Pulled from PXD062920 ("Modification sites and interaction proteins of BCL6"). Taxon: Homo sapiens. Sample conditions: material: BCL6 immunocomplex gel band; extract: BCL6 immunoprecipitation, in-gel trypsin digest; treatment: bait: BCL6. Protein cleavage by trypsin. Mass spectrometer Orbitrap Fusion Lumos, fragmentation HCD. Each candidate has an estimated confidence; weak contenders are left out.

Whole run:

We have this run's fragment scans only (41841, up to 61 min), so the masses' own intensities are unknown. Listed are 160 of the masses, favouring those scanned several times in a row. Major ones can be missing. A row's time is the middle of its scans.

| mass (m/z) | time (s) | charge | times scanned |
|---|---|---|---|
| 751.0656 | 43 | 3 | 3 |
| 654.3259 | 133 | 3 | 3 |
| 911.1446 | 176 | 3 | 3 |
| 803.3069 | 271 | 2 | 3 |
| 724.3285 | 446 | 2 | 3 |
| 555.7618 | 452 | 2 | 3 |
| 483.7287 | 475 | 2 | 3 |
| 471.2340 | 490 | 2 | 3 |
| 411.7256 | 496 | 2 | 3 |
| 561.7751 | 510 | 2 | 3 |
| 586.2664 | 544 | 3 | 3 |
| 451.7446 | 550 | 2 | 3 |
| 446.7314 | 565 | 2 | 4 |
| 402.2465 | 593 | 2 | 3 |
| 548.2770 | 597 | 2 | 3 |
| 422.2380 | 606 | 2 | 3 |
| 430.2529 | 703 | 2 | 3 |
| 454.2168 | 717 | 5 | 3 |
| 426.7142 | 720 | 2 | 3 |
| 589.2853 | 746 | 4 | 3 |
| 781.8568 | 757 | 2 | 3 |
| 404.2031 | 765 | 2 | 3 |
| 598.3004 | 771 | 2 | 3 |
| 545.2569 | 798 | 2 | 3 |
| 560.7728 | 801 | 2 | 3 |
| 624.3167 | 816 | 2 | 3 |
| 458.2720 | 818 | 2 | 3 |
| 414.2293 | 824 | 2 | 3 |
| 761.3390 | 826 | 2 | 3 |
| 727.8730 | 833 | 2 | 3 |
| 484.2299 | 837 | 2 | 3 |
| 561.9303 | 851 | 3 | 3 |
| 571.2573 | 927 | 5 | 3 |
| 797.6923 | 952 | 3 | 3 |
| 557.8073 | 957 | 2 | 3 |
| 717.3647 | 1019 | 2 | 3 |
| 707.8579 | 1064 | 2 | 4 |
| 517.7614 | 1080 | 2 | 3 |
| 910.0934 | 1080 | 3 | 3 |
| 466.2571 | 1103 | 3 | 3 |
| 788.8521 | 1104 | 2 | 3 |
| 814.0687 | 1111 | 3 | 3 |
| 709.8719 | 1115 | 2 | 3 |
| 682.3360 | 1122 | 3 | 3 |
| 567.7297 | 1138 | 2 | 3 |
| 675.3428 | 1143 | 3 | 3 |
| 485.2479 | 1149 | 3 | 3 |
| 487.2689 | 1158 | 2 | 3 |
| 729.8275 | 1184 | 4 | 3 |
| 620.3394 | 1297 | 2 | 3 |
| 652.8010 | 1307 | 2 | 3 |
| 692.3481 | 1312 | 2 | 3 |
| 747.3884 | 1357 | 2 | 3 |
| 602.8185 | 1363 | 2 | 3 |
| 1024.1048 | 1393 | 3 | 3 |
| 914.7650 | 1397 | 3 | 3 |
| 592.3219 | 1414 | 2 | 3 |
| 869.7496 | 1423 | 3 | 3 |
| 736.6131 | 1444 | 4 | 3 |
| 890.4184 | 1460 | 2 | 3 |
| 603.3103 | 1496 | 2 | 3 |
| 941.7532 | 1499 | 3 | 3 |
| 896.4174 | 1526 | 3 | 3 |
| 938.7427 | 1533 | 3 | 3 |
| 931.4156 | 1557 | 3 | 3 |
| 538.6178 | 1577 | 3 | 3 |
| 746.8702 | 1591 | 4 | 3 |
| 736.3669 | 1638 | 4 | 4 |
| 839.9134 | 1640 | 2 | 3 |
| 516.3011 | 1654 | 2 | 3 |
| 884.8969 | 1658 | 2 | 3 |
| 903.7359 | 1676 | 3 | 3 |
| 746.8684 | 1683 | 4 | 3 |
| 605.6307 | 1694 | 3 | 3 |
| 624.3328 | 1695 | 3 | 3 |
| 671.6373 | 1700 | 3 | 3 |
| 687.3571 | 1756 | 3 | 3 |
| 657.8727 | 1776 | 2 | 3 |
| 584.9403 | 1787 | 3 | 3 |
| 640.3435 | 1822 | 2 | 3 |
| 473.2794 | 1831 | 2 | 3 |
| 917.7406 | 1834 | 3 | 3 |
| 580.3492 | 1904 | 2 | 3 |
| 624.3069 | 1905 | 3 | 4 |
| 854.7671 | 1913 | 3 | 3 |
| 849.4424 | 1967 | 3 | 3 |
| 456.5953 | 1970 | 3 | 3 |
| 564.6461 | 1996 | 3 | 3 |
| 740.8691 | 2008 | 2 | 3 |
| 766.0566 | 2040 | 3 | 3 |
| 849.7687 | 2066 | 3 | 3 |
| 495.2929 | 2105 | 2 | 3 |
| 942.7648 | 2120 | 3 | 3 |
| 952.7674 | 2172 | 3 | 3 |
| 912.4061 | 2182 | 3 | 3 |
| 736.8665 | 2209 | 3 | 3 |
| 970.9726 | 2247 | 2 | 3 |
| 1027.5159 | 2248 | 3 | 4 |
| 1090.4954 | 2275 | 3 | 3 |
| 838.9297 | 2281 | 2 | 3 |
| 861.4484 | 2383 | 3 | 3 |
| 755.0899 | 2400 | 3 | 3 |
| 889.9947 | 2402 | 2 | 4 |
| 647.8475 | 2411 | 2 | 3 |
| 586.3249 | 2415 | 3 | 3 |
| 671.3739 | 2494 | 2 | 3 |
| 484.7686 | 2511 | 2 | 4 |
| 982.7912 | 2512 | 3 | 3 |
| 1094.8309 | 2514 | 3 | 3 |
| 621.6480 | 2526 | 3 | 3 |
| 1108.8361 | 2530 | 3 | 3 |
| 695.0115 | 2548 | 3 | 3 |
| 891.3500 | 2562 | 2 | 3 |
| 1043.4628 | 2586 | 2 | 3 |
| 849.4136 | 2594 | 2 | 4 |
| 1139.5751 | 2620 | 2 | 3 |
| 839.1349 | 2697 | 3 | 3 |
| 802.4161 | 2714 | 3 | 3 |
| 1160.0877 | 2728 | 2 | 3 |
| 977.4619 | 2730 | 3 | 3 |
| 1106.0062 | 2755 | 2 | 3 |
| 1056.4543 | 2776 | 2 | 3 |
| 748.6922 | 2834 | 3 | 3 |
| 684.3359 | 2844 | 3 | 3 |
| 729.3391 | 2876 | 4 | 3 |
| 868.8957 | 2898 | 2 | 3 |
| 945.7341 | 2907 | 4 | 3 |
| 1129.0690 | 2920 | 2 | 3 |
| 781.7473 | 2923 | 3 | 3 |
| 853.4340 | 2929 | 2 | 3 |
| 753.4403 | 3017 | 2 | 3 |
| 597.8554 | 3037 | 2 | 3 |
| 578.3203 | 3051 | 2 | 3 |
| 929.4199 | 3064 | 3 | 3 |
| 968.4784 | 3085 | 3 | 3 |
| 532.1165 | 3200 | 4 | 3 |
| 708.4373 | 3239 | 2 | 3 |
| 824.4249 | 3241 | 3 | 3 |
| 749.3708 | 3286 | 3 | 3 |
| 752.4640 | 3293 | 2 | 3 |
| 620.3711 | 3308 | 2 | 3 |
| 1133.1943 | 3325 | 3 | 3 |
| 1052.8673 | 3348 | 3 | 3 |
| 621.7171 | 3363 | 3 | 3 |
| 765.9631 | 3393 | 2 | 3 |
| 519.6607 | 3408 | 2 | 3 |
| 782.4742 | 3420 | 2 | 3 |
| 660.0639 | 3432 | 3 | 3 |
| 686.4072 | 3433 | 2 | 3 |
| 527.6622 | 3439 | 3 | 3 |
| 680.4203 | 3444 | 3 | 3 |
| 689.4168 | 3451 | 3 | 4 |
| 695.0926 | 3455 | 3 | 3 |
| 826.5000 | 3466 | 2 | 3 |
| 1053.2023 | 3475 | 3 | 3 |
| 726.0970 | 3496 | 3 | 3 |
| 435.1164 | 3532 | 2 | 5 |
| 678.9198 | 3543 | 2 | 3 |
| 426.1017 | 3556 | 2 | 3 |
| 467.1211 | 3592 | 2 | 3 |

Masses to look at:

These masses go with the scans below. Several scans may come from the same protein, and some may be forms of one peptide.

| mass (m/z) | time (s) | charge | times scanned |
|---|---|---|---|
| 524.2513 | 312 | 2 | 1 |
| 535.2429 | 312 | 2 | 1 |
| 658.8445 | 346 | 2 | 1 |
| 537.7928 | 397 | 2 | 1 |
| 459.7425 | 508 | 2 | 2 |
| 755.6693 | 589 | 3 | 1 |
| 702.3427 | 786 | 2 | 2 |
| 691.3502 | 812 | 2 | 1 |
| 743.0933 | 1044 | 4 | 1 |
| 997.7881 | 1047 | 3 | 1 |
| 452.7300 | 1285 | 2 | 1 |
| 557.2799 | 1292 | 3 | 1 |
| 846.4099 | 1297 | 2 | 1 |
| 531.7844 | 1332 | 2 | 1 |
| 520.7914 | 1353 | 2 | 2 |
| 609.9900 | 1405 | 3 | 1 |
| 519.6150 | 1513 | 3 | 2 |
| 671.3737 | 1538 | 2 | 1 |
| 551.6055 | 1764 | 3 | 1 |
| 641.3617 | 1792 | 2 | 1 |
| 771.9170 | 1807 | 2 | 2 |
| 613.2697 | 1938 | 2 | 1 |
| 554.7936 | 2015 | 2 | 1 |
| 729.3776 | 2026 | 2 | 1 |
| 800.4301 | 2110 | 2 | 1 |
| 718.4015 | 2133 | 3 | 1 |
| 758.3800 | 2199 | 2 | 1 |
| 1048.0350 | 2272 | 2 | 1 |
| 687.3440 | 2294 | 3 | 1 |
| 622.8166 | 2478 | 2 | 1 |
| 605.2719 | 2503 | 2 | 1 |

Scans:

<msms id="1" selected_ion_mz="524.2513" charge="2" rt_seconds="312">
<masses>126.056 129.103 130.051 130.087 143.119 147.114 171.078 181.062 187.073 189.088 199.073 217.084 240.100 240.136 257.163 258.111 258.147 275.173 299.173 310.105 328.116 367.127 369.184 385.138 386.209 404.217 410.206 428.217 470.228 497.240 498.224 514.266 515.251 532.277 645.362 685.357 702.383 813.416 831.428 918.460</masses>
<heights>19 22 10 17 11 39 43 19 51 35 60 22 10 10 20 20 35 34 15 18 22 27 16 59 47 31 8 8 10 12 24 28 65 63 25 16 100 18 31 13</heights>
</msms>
Interpretation: ESEGLQEQK
How sure: very strong, 99%
Assignments: 147.114: y1, 275.173: y2, 404.217: y3, 532.277: y4, 645.362: y5, 702.383: y6, 831.428: y7, 918.460: y8, 217.084: b2, 129.103: y1-H2O, 130.087: y1-NH3, 257.163: y2-H2O, 258.147: y2-NH3, 386.209: y3-H2O, 514.266: y4-H2O, 685.357: y6-NH3, 813.416: y7-H2O, 199.073: b2-H2O, 328.116: b3-H2O, 385.138: b4-H2O, 498.224: b5-H2O, 189.088: a2, 515.251: precursor-H2O(2+), 187.073: EG internal, 240.100: QE-H2O internal, 258.111: QE internal, 299.173: GLQ internal, 428.217: EGLQ internal

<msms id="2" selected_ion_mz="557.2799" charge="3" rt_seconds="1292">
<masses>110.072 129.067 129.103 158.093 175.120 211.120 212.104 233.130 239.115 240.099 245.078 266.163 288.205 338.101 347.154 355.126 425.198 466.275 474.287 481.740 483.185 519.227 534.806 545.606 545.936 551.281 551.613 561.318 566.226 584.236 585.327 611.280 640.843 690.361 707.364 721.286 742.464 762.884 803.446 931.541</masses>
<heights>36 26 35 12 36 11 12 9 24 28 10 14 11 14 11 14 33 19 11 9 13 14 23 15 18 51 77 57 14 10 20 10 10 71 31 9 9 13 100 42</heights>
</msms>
Interpretation: QQDETHKLESWLR
How sure: very strong, 99%
Assignments: 175.120: y1, 288.205: y2, 474.287: y3, 561.318: y4, 690.361: y5, 803.446: y6, 931.541: y7, 466.275: y7(2+), 534.806: y8(2+), 585.327: y9(2+), 707.364: y11(2+), 158.093: y1-NH3, 640.843: y10-H2O(2+), 762.884: y12-NH3(2+), 239.115: b2-H2O, 240.099: b2-NH3, 355.126: b3-NH3, 483.185: b4-H2O, 584.236: b5-H2O, 425.198: b7-H2O(2+), 481.740: b8-H2O(2+), 551.281: precursor-H2O(3+), 551.613: precursor-NH3(3+), 245.078: DE internal, 266.163: HK internal, 110.072: imm H

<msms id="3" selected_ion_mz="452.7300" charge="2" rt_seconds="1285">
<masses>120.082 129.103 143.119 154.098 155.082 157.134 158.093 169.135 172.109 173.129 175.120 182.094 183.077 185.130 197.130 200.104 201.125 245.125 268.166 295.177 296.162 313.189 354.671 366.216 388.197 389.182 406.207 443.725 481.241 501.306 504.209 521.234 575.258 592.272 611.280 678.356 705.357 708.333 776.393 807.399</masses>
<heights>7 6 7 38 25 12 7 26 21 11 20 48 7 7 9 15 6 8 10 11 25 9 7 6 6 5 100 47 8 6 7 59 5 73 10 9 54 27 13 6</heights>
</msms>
Interpretation: QALADGSSR
How sure: very strong, 99%
Assignments: 175.120: y1, 406.207: y4, 521.234: y5, 592.272: y6, 705.357: y7, 776.393: y8, 200.104: b2, 313.189: b3, 158.093: y1-NH3, 245.125: y2-NH3, 388.197: y4-H2O, 389.182: y4-NH3, 504.209: y5-NH3, 182.094: b2-H2O, 183.077: b2-NH3, 295.177: b3-H2O, 296.162: b3-NH3, 366.216: b4-H2O, 481.241: b5-H2O, 172.109: a2, 443.725: precursor-H2O(2+), 157.134: AL-CO internal, 185.130: AL internal

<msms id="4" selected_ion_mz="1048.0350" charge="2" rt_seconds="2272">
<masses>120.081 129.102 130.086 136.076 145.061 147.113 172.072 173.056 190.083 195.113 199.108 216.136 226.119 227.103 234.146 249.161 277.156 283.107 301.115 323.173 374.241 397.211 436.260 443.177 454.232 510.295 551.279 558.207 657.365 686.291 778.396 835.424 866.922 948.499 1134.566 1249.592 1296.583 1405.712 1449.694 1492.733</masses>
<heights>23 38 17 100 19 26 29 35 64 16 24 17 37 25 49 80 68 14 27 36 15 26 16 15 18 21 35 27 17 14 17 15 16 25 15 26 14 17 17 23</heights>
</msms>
Interpretation: YLVGGLSGVDE[Carbamidomethyl]GLSSTENLK
How sure: very weak, 35%
Assignments: 147.113: y1, 374.241: y3, 778.396: y7, 948.499: y9, 1134.566: y10, 1249.592: y11, 277.156: b2, 129.102: y1-H2O, 130.086: y1-NH3, 249.161: a2, 136.076: imm Y

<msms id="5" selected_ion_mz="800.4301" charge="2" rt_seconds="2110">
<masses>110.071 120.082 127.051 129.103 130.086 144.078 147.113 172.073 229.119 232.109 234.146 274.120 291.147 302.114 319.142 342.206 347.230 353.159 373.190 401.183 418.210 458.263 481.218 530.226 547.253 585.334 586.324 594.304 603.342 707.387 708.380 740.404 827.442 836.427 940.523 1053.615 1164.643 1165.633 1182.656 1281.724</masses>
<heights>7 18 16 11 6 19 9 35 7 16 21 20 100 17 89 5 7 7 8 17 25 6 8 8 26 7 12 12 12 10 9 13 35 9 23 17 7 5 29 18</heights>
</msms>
Interpretation: [Carbamidomethyl]-NFVELISHQQLSK
How sure: strong, 85%
Assignments: 147.113: y1, 234.146: y2, 347.230: y3, 603.342: y5, 740.404: y6, 827.442: y7, 940.523: y8, 1053.615: y9, 1182.656: y10, 1281.724: y11, 172.073: b1, 319.142: b2, 418.210: b3, 547.253: b4, 129.103: y1-H2O, 130.086: y1-NH3, 458.263: y4-NH3, 585.334: y5-H2O, 586.324: y5-NH3, 1164.643: y10-H2O, 1165.633: y10-NH3, 302.114: b2-NH3, 401.183: b3-NH3, 530.226: b4-NH3, 144.078: a1, 291.147: a2, 229.119: VE internal, 342.206: VEL internal, 353.159: SHQ internal, 481.218: SHQQ internal, 110.071: imm H, 120.082: imm F

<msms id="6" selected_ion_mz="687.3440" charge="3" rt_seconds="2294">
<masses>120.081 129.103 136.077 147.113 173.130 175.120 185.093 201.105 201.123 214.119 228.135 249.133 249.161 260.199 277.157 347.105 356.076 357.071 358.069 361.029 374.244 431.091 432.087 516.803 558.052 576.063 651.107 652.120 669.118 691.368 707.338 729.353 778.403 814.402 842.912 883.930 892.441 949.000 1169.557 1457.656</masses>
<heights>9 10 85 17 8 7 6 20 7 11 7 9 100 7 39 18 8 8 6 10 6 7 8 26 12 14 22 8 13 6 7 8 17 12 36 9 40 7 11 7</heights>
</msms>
Interpretation: YLVGGLSGVDEGLSSTENLK plus a sodium ion in place of a proton (+21.982 Da), site not determined
How sure: strong, 90%
Assignments: 147.113: y1, 260.199: y2, 374.244: y3, 691.368: y6, 778.403: y7, 729.353: y14(2+), 814.402: y16(2+), 842.912: y17(2+), 892.441: y18(2+), 949.000: y19(2+), 277.157: b2, 1169.557: b12, 129.103: y1-H2O, 883.930: y18-NH3(2+), 249.161: a2, 173.130: LS-CO internal, 201.123: LS internal, 214.119: VGG internal, 228.135: NL internal, 136.077: imm Y

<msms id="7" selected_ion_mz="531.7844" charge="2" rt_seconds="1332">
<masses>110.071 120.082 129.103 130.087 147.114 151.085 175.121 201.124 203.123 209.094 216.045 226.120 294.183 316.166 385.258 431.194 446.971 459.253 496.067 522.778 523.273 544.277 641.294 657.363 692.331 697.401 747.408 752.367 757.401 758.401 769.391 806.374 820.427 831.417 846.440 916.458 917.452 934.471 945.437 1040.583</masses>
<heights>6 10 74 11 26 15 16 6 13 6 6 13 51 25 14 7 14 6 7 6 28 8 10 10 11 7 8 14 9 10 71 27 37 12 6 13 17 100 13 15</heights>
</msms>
Interpretation: KNYLIDFK with a sodium ion in place of a proton (+21.982 Da); the site is not settled
How sure: strong, 90%
Assignments: 147.114: y1, 294.183: y2, 431.194: y3, 544.277: y4, 657.363: y5, 820.427: y6, 934.471: y7, 769.391: b6, 916.458: b7, 129.103: y1-H2O, 130.087: y1-NH3, 917.452: y7-NH3, 226.120: b2-NH3, 752.367: b6-NH3, 522.778: precursor-H2O(2+), 523.273: precursor-NH3(2+), 120.082: imm F

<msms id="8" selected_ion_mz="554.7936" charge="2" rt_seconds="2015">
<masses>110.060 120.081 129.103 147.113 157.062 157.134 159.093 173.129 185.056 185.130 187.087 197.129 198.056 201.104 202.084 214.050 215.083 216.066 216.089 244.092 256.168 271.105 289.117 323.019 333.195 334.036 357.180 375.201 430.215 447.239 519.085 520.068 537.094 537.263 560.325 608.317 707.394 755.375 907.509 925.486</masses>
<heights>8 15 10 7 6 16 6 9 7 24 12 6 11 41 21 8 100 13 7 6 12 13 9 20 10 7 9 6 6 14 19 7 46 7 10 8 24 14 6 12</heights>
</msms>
Interpretation: SNSIFINWK
How sure: very strong, 99%
Assignments: 147.113: y1, 333.195: y2, 447.239: y3, 560.325: y4, 707.394: y5, 907.509: y7, 202.084: b2, 289.117: b3, 129.103: y1-H2O, 430.215: y3-NH3, 185.056: b2-NH3, 271.105: b3-H2O, 120.081: imm F, 159.093: imm W

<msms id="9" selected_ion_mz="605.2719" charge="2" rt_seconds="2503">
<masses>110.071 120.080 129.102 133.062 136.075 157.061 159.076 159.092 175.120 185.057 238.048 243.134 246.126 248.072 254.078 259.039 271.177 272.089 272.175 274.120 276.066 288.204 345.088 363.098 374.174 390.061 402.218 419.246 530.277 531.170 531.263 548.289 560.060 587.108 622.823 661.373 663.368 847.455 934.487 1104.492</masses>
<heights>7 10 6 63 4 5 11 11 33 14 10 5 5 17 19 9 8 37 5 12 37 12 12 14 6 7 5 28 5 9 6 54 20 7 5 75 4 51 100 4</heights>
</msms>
Interpretation: DC[Carbamidomethyl]SWIEMIR
How sure: very strong, 99%
Assignments: 175.120: y1, 288.204: y2, 419.246: y3, 548.289: y4, 661.373: y5, 847.455: y6, 934.487: y7, 276.066: b2, 363.098: b3, 271.177: y2-NH3, 402.218: y3-NH3, 530.277: y4-H2O, 531.263: y4-NH3, 345.088: b3-H2O, 531.170: b4-H2O, 248.072: a2, 243.134: IE internal, 246.126: SW-CO internal, 274.120: SW internal, 374.174: IEM internal, 159.092: imm W

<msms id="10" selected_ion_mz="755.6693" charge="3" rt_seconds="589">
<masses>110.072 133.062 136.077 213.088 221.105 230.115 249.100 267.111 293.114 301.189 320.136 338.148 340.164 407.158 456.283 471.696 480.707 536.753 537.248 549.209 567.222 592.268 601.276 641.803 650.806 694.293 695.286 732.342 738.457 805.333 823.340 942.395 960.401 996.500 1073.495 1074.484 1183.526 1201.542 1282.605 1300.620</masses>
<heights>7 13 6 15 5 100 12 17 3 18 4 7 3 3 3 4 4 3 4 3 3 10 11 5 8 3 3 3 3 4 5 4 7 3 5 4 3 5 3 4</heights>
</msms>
Interpretation: EHANDQQHIQVYENGGSQPN
How sure: very strong, 99%
Assignments: 133.062: y1, 230.115: y2, 267.111: b2, 338.148: b3, 567.222: b5, 695.286: b6, 823.340: b7, 960.401: b8, 480.707: b8(2+), 1073.495: b9, 537.248: b9(2+), 1201.542: b10, 601.276: b10(2+), 1300.620: b11, 650.806: b11(2+), 732.342: b12(2+), 213.088: y2-NH3, 340.164: y3-H2O, 249.100: b2-H2O, 320.136: b3-H2O, 549.209: b5-H2O, 805.333: b7-H2O, 942.395: b8-H2O, 471.696: b8-H2O(2+), 1183.526: b10-H2O, 592.268: b10-H2O(2+), 1282.605: b11-H2O, 641.803: b11-H2O(2+), 293.114: YE internal, 407.158: YEN internal, 110.072: imm H, 136.077: imm Y

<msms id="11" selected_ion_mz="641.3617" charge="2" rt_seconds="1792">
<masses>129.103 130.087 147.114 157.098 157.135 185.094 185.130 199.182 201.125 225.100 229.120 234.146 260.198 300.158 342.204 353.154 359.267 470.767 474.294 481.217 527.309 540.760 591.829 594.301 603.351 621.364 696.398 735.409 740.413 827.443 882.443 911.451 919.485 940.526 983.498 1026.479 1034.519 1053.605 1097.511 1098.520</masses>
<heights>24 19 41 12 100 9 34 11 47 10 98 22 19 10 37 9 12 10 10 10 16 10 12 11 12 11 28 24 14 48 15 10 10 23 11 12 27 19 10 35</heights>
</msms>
Compared with scan 5, this peptide measures about 318.14 Da lighter. Recurring here: scan 5's y1, y2, y5, y6, y7, y8 and y9. Shifted by that mass: scan 5's b4 to 229.120 (b2 here).
Interpretation: VELISHQQLSK
How sure: very strong, 99%
Assignments: 147.114: y1, 234.146: y2, 603.351: y5, 740.413: y6, 827.443: y7, 940.526: y8, 470.767: y8(2+), 1053.605: y9, 527.309: y9(2+), 591.829: y10(2+), 229.120: b2, 342.204: b3, 129.103: y1-H2O, 130.087: y1-NH3, 201.125: a2, 225.100: SH internal, 481.217: SHQQ internal

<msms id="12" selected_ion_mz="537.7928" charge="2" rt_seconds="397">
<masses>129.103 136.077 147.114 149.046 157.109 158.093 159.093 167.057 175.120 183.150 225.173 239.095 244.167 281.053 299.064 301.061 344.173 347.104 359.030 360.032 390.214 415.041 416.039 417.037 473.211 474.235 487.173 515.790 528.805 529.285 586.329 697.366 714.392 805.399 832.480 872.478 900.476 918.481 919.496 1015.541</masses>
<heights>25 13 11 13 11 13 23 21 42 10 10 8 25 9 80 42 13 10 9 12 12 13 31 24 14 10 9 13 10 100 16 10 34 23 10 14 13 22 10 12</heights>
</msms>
Interpretation: RLTSQQWR
How sure: very strong, 99%
Assignments: 175.120: y1, 805.399: y6, 918.481: y7, 586.329: b5, 714.392: b6, 900.476: b7, 157.109: y1-H2O, 158.093: y1-NH3, 344.173: y2-NH3, 697.366: b6-NH3, 872.478: a7, 529.285: precursor-NH3(2+), 159.093: imm W

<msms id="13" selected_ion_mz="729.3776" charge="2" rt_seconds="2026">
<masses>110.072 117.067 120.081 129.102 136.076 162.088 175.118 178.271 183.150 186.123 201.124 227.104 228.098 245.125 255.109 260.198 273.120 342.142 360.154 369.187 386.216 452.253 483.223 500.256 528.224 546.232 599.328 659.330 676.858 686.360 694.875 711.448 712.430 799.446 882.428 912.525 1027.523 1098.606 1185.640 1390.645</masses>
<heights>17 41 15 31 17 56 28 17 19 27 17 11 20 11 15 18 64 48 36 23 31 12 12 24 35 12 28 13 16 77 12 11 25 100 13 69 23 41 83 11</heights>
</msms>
Interpretation: [Carbamidomethyl]-SQSWILSVNPNR
How sure: moderate, 75%
Assignments: 175.118: y1, 386.216: y3, 500.256: y4, 599.328: y5, 686.360: y6, 799.446: y7, 912.525: y8, 1098.606: y9, 1185.640: y10, 273.120: b2, 360.154: b3, 546.232: b4, 369.187: y3-NH3, 255.109: b2-H2O, 342.142: b3-H2O, 528.224: b4-H2O, 117.067: a1, 245.125: a2, 201.124: LS internal

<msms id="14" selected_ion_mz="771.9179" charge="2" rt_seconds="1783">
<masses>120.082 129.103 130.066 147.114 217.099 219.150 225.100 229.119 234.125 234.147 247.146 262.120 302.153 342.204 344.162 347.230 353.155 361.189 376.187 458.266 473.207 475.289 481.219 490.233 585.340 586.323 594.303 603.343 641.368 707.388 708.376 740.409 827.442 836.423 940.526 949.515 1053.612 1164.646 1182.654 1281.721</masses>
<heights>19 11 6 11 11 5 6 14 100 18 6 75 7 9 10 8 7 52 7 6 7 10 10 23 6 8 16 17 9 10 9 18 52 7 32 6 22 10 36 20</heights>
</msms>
Against scan 5, this peptide measures about 57.02 Da lighter. Shared peaks include that scan's y2, y3, y6, y7, y8, y9, y10 and y11. Moved by the same mass: scan 5's b2 to 262.120, b3 to 361.189, b4 to 490.233.
Interpretation: NFVELISHQQLSK
How sure: very strong, 99%
Assignments: 147.114: y1, 234.147: y2, 347.230: y3, 475.289: y4, 740.409: y6, 827.442: y7, 940.526: y8, 1053.612: y9, 1182.654: y10, 1281.721: y11, 641.368: y11(2+), 262.120: b2, 361.189: b3, 490.233: b4, 129.103: y1-H2O, 458.266: y4-NH3, 585.340: y5-H2O, 586.323: y5-NH3, 1164.646: y10-H2O, 344.162: b3-NH3, 473.207: b4-NH3, 234.125: a2, 219.150: FV-CO internal, 225.100: SH internal, 229.119: VE internal, 247.146: FV internal, 342.204: VEL internal, 376.187: FVE internal, 481.219: SHQQ internal, 120.082: imm F

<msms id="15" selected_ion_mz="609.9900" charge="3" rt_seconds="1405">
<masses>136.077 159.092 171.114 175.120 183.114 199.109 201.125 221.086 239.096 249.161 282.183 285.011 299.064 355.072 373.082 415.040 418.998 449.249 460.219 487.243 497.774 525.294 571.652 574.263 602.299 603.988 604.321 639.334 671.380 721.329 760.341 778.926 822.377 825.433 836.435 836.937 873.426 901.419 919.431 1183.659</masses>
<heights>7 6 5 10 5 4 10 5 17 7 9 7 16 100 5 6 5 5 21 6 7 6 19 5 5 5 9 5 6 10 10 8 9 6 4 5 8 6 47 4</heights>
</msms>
Interpretation: DRSQSWILSVNPNRR
How sure: strong, 90%
Assignments: 175.120: y1, 671.380: y11(2+), 778.926: y13(2+), 571.652: y14(3+), 574.263: b5, 760.341: b6, 873.426: b7, 525.294: y4-NH3, 639.334: y5-NH3, 825.433: y7-NH3, 603.988: precursor-H2O(3+), 604.321: precursor-NH3(3+), 159.092: imm W

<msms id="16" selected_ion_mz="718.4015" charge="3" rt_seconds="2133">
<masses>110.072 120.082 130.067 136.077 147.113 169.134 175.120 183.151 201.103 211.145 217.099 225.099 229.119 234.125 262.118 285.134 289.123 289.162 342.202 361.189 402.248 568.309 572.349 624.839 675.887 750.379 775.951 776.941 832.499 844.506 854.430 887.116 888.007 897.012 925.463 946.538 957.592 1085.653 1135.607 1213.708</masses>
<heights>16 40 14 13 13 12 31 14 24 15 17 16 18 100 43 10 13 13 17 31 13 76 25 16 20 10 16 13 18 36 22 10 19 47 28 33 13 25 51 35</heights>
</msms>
Against scan 14, this peptide measures about 610.36 Da heavier. Shared peaks include scan 14's b2 and b3. Shifted by that mass, divided by the ion's charge: that scan's y2 to 844.506 (y7 here), y3 to 957.592 (y8 here), y4 to 1085.653 (y9 here), y11(2+) to 946.538 (y16(2+) here).
Interpretation: NFVELISHQQLSK[Carbamidomethyl]GLINR
How sure: moderate, 75%
Assignments: 175.120: y1, 289.162: y2, 402.248: y3, 572.349: y5, 844.506: y7, 957.592: y8, 1085.653: y9, 1213.708: y10, 675.887: y11(2+), 775.951: y13(2+), 832.499: y14(2+), 897.012: y15(2+), 946.538: y16(2+), 262.118: b2, 361.189: b3, 888.007: y15-H2O(2+), 234.125: a2, 225.099: SH internal, 229.119: VE internal, 342.202: VEL internal, 110.072: imm H, 120.082: imm F

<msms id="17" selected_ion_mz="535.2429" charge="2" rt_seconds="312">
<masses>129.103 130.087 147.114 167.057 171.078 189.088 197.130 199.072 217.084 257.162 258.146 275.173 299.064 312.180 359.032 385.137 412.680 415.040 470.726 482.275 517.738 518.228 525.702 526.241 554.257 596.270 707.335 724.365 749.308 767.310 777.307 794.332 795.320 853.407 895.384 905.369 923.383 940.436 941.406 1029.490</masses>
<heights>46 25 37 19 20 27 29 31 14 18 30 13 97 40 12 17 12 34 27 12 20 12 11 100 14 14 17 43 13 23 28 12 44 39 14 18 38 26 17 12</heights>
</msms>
Interpretation: no confident match

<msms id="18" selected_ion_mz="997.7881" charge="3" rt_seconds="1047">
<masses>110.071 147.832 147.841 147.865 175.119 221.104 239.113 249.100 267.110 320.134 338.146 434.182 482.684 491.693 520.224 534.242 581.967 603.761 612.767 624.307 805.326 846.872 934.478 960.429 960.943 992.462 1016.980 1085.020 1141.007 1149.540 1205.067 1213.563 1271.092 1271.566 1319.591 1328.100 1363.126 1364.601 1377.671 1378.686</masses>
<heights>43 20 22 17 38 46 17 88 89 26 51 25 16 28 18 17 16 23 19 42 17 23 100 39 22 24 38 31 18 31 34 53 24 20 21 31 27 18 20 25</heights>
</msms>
Interpretation: EHANDQQHIQVYENGGSQPNVSSQFR and a sodium ion in place of a proton (+21.982 Da), position not fixed by the fragments
How sure: weak, 40%
Assignments: 175.119: y1, 624.307: y5, 934.478: y8, 1377.671: y13, 1085.020: y19(2+), 1363.126: y24(2+), 267.110: b2, 338.146: b3, 1271.566: b23(2+), 249.100: b2-H2O, 320.134: b3-H2O, 434.182: b4-H2O, 805.326: b7-H2O, 239.113: a2, 110.071: imm H

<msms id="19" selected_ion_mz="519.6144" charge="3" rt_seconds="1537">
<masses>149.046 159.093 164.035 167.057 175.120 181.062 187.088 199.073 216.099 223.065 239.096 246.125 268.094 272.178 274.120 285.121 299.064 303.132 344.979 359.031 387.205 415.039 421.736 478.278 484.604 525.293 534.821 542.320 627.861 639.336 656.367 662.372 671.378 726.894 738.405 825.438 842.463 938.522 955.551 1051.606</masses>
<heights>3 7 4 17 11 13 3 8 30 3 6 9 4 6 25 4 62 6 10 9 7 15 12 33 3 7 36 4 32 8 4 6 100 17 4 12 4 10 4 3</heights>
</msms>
Compared with scan 15, this peptide measures about 271.13 Da lighter. Recurring here: scan 15's y1 and y11(2+). Shifted by that mass: that scan's b5 to 303.132 (b3 here).
Interpretation: SQSWILSVNPNRR
How sure: very strong, 99%
Assignments: 175.120: y1, 542.320: y4, 656.367: y5, 842.463: y7, 421.736: y7(2+), 955.551: y8, 478.278: y8(2+), 534.821: y9(2+), 627.861: y10(2+), 671.378: y11(2+), 216.099: b2, 303.132: b3, 525.293: y4-NH3, 639.336: y5-NH3, 738.405: y6-NH3, 825.438: y7-NH3, 938.522: y8-NH3, 1051.606: y9-NH3, 662.372: y11-H2O(2+), 726.894: y12-NH3(2+), 199.073: b2-NH3, 285.121: b3-H2O, 246.125: SW-CO internal, 274.120: SW internal, 387.205: SWI internal, 159.093: imm W

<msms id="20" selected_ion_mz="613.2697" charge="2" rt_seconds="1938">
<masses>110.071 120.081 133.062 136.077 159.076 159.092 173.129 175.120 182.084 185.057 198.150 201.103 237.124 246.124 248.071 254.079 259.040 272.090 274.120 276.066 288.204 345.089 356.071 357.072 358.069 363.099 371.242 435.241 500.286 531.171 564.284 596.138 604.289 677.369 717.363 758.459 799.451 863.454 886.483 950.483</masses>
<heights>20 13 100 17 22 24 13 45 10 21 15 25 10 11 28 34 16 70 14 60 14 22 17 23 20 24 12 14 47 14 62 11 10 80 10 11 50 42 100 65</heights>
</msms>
Relative to scan 9, the neutral mass is about 16.00 Da heavier. Shared peaks include that scan's b2, b3, y1 and y2. Moved by the same mass: scan 9's y3 to 435.241, y4 to 564.284, y5 to 677.369, y6 to 863.454, y7 to 950.483.
Interpretation: DC[Carbamidomethyl]SWIEM[Oxidation]IR
How sure: very strong, 99%
Assignments: 175.120: y1, 288.204: y2, 435.241: y3, 564.284: y4, 677.369: y5, 863.454: y6, 950.483: y7, 276.066: b2, 363.099: b3, 371.242: y3-CH4SO, 500.286: y4-CH4SO, 799.451: y6-CH4SO, 886.483: y7-CH4SO, 345.089: b3-H2O, 531.171: b4-H2O, 248.071: a2, 246.124: SW-CO internal, 274.120: SW internal, 159.092: imm W

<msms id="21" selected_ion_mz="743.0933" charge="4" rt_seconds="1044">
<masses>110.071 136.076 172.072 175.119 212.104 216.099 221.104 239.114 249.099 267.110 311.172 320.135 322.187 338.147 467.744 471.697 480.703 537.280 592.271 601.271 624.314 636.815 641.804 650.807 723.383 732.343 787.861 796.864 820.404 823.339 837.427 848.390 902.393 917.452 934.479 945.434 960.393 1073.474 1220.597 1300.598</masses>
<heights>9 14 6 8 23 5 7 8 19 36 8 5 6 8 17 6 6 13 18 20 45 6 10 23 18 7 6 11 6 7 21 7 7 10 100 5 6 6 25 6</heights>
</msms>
Relative to scan 10, the neutral mass is about 704.36 Da heavier. The peaks in common include scan 10's b7, b8, b8(2+), b9, b10(2+), b11, b11(2+) and b12(2+). Shifted by that mass: scan 10's y1 to 837.427 (y7 here), y2 to 934.479 (y8 here).
Interpretation: EHANDQQHIQVYENGGSQPNVSSQFR
How sure: very strong, 99%
Assignments: 175.119: y1, 322.187: y2, 537.280: y4, 624.314: y5, 723.383: y6, 837.427: y7, 934.479: y8, 467.744: y8(2+), 267.110: b2, 338.147: b3, 823.339: b7, 960.393: b8, 480.703: b8(2+), 1073.474: b9, 601.271: b10(2+), 1300.598: b11, 650.807: b11(2+), 732.343: b12(2+), 796.864: b13(2+), 820.404: y7-NH3, 917.452: y8-NH3, 249.099: b2-H2O, 320.135: b3-H2O, 471.697: b8-H2O(2+), 592.271: b10-H2O(2+), 641.804: b11-H2O(2+), 787.861: b13-H2O(2+), 902.393: b16-NH3(2+), 239.114: a2, 172.072: NG internal, 212.104: PN internal, 216.099: SQ internal, 311.172: PNV internal, 110.071: imm H, 136.076: imm Y

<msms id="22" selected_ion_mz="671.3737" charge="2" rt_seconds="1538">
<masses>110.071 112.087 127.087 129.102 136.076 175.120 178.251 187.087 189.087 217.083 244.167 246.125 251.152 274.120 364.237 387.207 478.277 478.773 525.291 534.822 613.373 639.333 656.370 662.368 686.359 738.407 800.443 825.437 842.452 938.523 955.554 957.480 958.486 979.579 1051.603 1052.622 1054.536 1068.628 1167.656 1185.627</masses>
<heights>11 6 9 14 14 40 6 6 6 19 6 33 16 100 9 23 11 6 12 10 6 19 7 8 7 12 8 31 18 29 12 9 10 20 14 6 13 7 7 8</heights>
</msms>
Compared with scan 19, this peptide measures about 215.09 Da lighter. Recurring here: scan 19's y1, y5, y7, y8, y8(2+) and y9(2+).
Interpretation: SWILSVNPNRR
How sure: very strong, 99%
Assignments: 175.120: y1, 656.370: y5, 842.452: y7, 955.554: y8, 478.277: y8(2+), 1068.628: y9, 534.822: y9(2+), 274.120: b2, 387.207: b3, 800.443: b7, 1167.656: b10, 525.291: y4-NH3, 639.333: y5-NH3, 738.407: y6-NH3, 825.437: y7-NH3, 938.523: y8-NH3, 1051.603: y9-NH3, 246.125: a2, 662.368: precursor-H2O(2+), 112.087: imm R-NH3

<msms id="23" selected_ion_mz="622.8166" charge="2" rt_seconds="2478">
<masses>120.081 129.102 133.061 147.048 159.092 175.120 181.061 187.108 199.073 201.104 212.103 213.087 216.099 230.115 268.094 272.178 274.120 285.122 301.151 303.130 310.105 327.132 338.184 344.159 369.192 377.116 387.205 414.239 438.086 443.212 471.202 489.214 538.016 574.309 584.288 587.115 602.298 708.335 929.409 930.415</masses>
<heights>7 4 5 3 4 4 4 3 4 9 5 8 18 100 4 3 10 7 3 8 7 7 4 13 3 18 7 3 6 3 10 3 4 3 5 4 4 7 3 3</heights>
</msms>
Relative to scan 19, this peptide measures about 312.20 Da lighter. Recurring here: that scan's b2 and b3. Shifted by that mass: scan 19's y4 to 230.115 (y2 here), y5 to 344.159 (y3 here).
Interpretation: SQSWILSVNPN
How sure: very strong, 99%
Assignments: 133.061: y1, 230.115: y2, 344.159: y3, 216.099: b2, 303.130: b3, 489.214: b4, 602.298: b5, 212.103: y2-H2O, 213.087: y2-NH3, 327.132: y3-NH3, 199.073: b2-NH3, 285.122: b3-H2O, 471.202: b4-H2O, 584.288: b5-H2O, 187.108: SV internal, 274.120: SW internal, 301.151: SVN internal, 369.192: SWI-H2O internal, 387.205: SWI internal, 414.239: LSVN internal, 159.092: imm W

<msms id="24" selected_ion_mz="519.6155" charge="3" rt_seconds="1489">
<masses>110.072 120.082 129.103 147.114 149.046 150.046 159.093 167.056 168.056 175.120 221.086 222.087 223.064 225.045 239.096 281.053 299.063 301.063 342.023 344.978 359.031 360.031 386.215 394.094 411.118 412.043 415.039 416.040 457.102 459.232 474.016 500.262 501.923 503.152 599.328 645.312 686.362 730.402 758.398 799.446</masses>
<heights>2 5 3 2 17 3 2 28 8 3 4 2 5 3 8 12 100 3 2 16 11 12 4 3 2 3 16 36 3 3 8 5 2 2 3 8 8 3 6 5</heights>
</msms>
Interpretation: RSQSWILSVNPNR
How sure: strong, 90%
Assignments: 175.120: y1, 386.215: y3, 500.262: y4, 599.328: y5, 686.362: y6, 799.446: y7, 459.232: b4, 645.312: b5, 758.398: b6, 730.402: a6, 159.093: imm W

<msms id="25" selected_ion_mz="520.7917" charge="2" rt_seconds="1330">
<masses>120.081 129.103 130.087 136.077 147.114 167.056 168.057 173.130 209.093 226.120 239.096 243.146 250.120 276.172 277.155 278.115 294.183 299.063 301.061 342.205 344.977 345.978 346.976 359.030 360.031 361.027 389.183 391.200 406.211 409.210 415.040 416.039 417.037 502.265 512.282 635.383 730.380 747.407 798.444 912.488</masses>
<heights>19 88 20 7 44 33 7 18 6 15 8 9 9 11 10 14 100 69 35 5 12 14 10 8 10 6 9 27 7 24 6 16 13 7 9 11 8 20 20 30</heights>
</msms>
Relative to scan 7, this peptide measures about 21.99 Da lighter. Shared peaks include that scan's y1 and y2. Moved by the same mass: scan 7's b6 to 747.407, y3 to 409.210, y5 to 635.383, y6 to 798.444, y7 to 912.488.
Interpretation: KNYLIDFK
How sure: very strong, 99%
Assignments: 147.114: y1, 294.183: y2, 409.210: y3, 635.383: y5, 798.444: y6, 912.488: y7, 243.146: b2, 406.211: b3, 747.407: b6, 129.103: y1-H2O, 130.087: y1-NH3, 276.172: y2-H2O, 277.155: y2-NH3, 391.200: y3-H2O, 226.120: b2-NH3, 389.183: b3-NH3, 502.265: b4-NH3, 730.380: b6-NH3, 512.282: precursor-NH3(2+), 250.120: NY-CO internal, 278.115: NY internal, 342.205: LID internal, 120.081: imm F, 136.077: imm Y

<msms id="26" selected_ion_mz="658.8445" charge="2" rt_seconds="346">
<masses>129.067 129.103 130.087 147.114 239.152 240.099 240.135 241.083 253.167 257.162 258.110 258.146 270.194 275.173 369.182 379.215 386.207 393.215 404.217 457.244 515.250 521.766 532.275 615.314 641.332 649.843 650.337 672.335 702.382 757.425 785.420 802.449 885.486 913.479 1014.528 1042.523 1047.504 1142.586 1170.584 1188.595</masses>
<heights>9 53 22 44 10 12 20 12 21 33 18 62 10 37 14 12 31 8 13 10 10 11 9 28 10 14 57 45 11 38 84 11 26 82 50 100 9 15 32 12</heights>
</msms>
Compared with scan 1, this peptide measures about 269.19 Da heavier. Recurring here: that scan's y1, y2, y3, y4 and y6.
Interpretation: LRESEGLQEQK
How sure: very strong, 99%
Assignments: 147.114: y1, 275.173: y2, 404.217: y3, 532.275: y4, 702.382: y6, 1047.504: y9, 270.194: b2, 615.314: b5, 672.335: b6, 785.420: b7, 393.215: b7(2+), 913.479: b8, 457.244: b8(2+), 1042.523: b9, 521.766: b9(2+), 1170.584: b10, 129.103: y1-H2O, 130.087: y1-NH3, 257.162: y2-H2O, 258.146: y2-NH3, 386.207: y3-H2O, 515.250: y4-NH3, 253.167: b2-NH3, 757.425: a7, 885.486: a8, 1014.528: a9, 1142.586: a10, 649.843: precursor-H2O(2+), 650.337: precursor-NH3(2+), 240.099: QE-H2O internal, 258.110: QE internal

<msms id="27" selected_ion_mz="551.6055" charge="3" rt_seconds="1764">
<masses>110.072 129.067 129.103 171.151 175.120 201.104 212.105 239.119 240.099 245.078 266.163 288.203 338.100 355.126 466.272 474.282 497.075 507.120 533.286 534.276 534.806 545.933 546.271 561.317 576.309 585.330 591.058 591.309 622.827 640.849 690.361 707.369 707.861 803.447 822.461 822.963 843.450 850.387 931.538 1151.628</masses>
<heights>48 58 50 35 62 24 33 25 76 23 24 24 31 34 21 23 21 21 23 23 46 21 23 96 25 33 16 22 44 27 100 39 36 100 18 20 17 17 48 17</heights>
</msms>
Against scan 2, the neutral mass is about 17.02 Da lighter. The peaks in common include that scan's y4, y5, y6, y7, y7(2+), y8(2+), y9(2+) and y11(2+).
Interpretation: [Gln->pyro-Glu]-QQDETHKLESWLR
How sure: very strong, 99%
Assignments: 175.120: y1, 288.203: y2, 474.282: y3, 561.317: y4, 690.361: y5, 803.447: y6, 931.538: y7, 466.272: y7(2+), 534.806: y8(2+), 585.330: y9(2+), 707.369: y11(2+), 240.099: b2, 355.126: b3, 850.387: b7, 1151.628: y9-H2O, 640.849: y10-H2O(2+), 338.100: b3-NH3, 212.105: a2, 545.933: precursor-NH3(3+), 245.078: DE internal, 266.163: HK internal, 110.072: imm H, 546.271: precursor-NH3(3+) 13C

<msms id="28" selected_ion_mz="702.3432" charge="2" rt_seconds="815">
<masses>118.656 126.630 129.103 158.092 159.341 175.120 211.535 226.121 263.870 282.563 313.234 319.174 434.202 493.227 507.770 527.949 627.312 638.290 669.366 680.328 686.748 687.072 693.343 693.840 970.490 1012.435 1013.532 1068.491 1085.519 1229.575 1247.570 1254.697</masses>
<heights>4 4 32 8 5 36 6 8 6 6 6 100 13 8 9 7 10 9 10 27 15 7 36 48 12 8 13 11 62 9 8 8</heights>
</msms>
Interpretation: KFVTETLEDGSR + a sodium ion in place of a proton (+21.982 Da) (site open)
How sure: weak, 40%
Assignments: 175.120: y1, 319.174: y3, 434.202: y4, 627.312: b5, 970.490: b8, 1085.519: b9, 1229.575: b11, 158.092: y1-NH3, 1068.491: b9-NH3, 693.343: precursor-H2O(2+), 693.840: precursor-H2O(2+) 13C

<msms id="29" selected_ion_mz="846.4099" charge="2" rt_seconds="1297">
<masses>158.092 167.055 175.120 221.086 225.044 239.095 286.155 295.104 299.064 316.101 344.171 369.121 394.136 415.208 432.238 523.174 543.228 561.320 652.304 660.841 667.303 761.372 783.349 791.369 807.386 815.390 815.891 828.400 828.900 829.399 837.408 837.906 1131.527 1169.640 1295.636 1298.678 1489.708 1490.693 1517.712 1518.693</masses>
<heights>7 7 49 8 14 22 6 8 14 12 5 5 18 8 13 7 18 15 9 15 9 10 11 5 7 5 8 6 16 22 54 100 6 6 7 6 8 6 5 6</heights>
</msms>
Interpretation: QQDETHKLESWLR + a sodium ion in place of a proton (+21.982 Da) (site open)
How sure: very weak, 35%
Assignments: 175.120: y1, 561.320: y4, 1169.640: y9, 1298.678: y10, 394.136: b3, 523.174: b4, 1131.527: b9, 1517.712: b12, 158.092: y1-NH3, 1489.708: a12, 837.408: precursor-H2O(2+), 837.906: precursor-NH3(2+)

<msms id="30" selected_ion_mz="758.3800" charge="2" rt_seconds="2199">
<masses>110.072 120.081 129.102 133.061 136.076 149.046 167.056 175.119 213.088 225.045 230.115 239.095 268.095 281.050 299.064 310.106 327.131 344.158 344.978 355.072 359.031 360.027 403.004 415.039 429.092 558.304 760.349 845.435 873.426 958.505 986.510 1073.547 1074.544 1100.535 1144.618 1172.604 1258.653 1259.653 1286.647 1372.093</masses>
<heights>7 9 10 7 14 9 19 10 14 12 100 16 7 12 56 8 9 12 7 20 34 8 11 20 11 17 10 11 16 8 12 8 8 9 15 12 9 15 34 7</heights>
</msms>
Relative to scan 23, this peptide measures about 271.13 Da heavier. The peaks in common include scan 23's y1, y2 and y3. Shifted by that mass: that scan's b4 to 760.349 (b6 here), b5 to 873.426 (b7 here).
Interpretation: DRSQSWILSVNPN
How sure: very strong, 99%
Assignments: 133.061: y1, 230.115: y2, 344.158: y3, 760.349: b6, 873.426: b7, 986.510: b8, 1073.547: b9, 1172.604: b10, 1286.647: b11, 213.088: y2-NH3, 327.131: y3-NH3, 845.435: a7, 1144.618: a10, 1258.653: a11, 1074.544: b9 13C

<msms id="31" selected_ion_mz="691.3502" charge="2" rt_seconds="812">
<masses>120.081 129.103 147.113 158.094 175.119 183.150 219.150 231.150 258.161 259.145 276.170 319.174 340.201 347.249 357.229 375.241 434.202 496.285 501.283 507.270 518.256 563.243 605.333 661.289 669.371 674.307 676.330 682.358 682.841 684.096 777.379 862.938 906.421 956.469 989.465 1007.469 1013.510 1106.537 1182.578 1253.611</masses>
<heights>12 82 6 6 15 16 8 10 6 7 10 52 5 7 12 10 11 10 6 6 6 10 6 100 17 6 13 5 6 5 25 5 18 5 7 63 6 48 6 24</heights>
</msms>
Interpretation: KFVTETLEDGSR
How sure: very strong, 99%
Assignments: 175.119: y1, 319.174: y3, 434.202: y4, 563.243: y5, 676.330: y6, 777.379: y7, 906.421: y8, 1007.469: y9, 1106.537: y10, 1253.611: y11, 276.170: b2, 375.241: b3, 605.333: b5, 158.094: y1-NH3, 989.465: y9-H2O, 258.161: b2-H2O, 259.145: b2-NH3, 357.229: b3-H2O, 347.249: a3, 682.841: precursor-NH3(2+), 120.081: imm F

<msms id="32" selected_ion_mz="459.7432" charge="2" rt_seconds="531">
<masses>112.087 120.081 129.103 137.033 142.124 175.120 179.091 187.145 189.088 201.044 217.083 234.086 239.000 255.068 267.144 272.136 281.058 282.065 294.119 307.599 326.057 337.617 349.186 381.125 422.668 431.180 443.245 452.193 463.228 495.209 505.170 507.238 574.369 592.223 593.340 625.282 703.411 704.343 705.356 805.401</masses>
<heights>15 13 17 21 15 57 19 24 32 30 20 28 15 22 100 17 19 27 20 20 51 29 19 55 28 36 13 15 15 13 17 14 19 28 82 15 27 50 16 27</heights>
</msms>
Interpretation: LTSQQWR
How sure: strong, 90%
Assignments: 175.120: y1, 704.343: y5, 805.401: y6, 187.145: a2, 112.087: imm R-NH3

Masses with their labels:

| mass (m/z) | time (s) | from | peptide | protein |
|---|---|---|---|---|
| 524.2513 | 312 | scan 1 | ESEGLQEQK | TEX10 |
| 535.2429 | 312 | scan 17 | unassigned | - |
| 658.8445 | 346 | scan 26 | LRESEGLQEQK | TEX10 |
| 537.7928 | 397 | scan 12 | RLTSQQWR | TEX10 |
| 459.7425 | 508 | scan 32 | LTSQQWR | TEX10 |
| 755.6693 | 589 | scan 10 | EHANDQQHIQVYENGGSQPN | TEX10 |
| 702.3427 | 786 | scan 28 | KFVTETLEDGSR + a sodium ion in place of a proton (+21.982 Da) (site open) (only a guess) | TEX10, if the peptide is right |
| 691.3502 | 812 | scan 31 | KFVTETLEDGSR | TEX10 |
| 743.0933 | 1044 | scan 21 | EHANDQQHIQVYENGGSQPNVSSQFR | TEX10 |
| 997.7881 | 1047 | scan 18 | EHANDQQHIQVYENGGSQPNVSSQFR, carrying a sodium ion in place of a proton (+21.982 Da) at an undetermined site (only a guess) | TEX10, if the peptide is right |
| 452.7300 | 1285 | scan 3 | QALADGSSR | TEX10 |
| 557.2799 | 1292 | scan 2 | QQDETHKLESWLR | TEX10 |
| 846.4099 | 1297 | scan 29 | QQDETHKLESWLR + a sodium ion in place of a proton (+21.982 Da) (site open) (only a guess) | TEX10, if the peptide is right |
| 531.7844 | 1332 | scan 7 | KNYLIDFK + a sodium ion in place of a proton (+21.982 Da) (site open) | TEX10 |
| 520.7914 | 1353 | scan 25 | KNYLIDFK | TEX10 |
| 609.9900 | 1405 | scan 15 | DRSQSWILSVNPNRR | TEX10 |
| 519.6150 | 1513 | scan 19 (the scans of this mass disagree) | SQSWILSVNPNRR | TEX10 |
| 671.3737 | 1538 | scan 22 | SWILSVNPNRR | TEX10 |
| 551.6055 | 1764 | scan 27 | [Gln->pyro-Glu]-QQDETHKLESWLR | TEX10 |
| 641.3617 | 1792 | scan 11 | VELISHQQLSK | TEX10 |
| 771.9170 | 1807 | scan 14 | NFVELISHQQLSK | TEX10 |
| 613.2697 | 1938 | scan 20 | DC[Carbamidomethyl]SWIEM[Oxidation]IR | TEX10 |
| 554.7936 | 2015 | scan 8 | SNSIFINWK | TEX10 |
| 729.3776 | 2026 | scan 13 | [Carbamidomethyl]-SQSWILSVNPNR (uncertain) | TEX10, if the peptide is right |
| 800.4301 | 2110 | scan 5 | [Carbamidomethyl]-NFVELISHQQLSK | TEX10 |
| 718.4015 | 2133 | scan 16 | NFVELISHQQLSK[Carbamidomethyl]GLINR (uncertain) | TEX10, if the peptide is right |
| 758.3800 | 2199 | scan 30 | DRSQSWILSVNPN | TEX10 |
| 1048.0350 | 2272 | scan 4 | YLVGGLSGVDE[Carbamidomethyl]GLSSTENLK (only a guess) | TEX10, if the peptide is right |
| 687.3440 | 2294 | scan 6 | YLVGGLSGVDEGLSSTENLK + a sodium ion in place of a proton (+21.982 Da) (site open) | TEX10 |
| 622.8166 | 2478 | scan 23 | SQSWILSVNPN | TEX10 |
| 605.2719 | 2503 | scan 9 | DC[Carbamidomethyl]SWIEMIR | TEX10 |

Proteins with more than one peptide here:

- Scans 1, 2, 3, 5, 6, 7, 8, 9, 10, 11, 12, 14, 15, 19, 20, 21, 22, 23, 24, 25, 26, 27, 30, 31 and 32: 21 peptides of Testis-expressed protein 10 (TEX10, Q9NXF1). These scans cover residues 185-197, 203-224, 236-255, 262-296, 299-318, 372-392 and 453-473 of its 929 residues. Scans 4, 13, 16, 18, 28 and 29 may belong here too.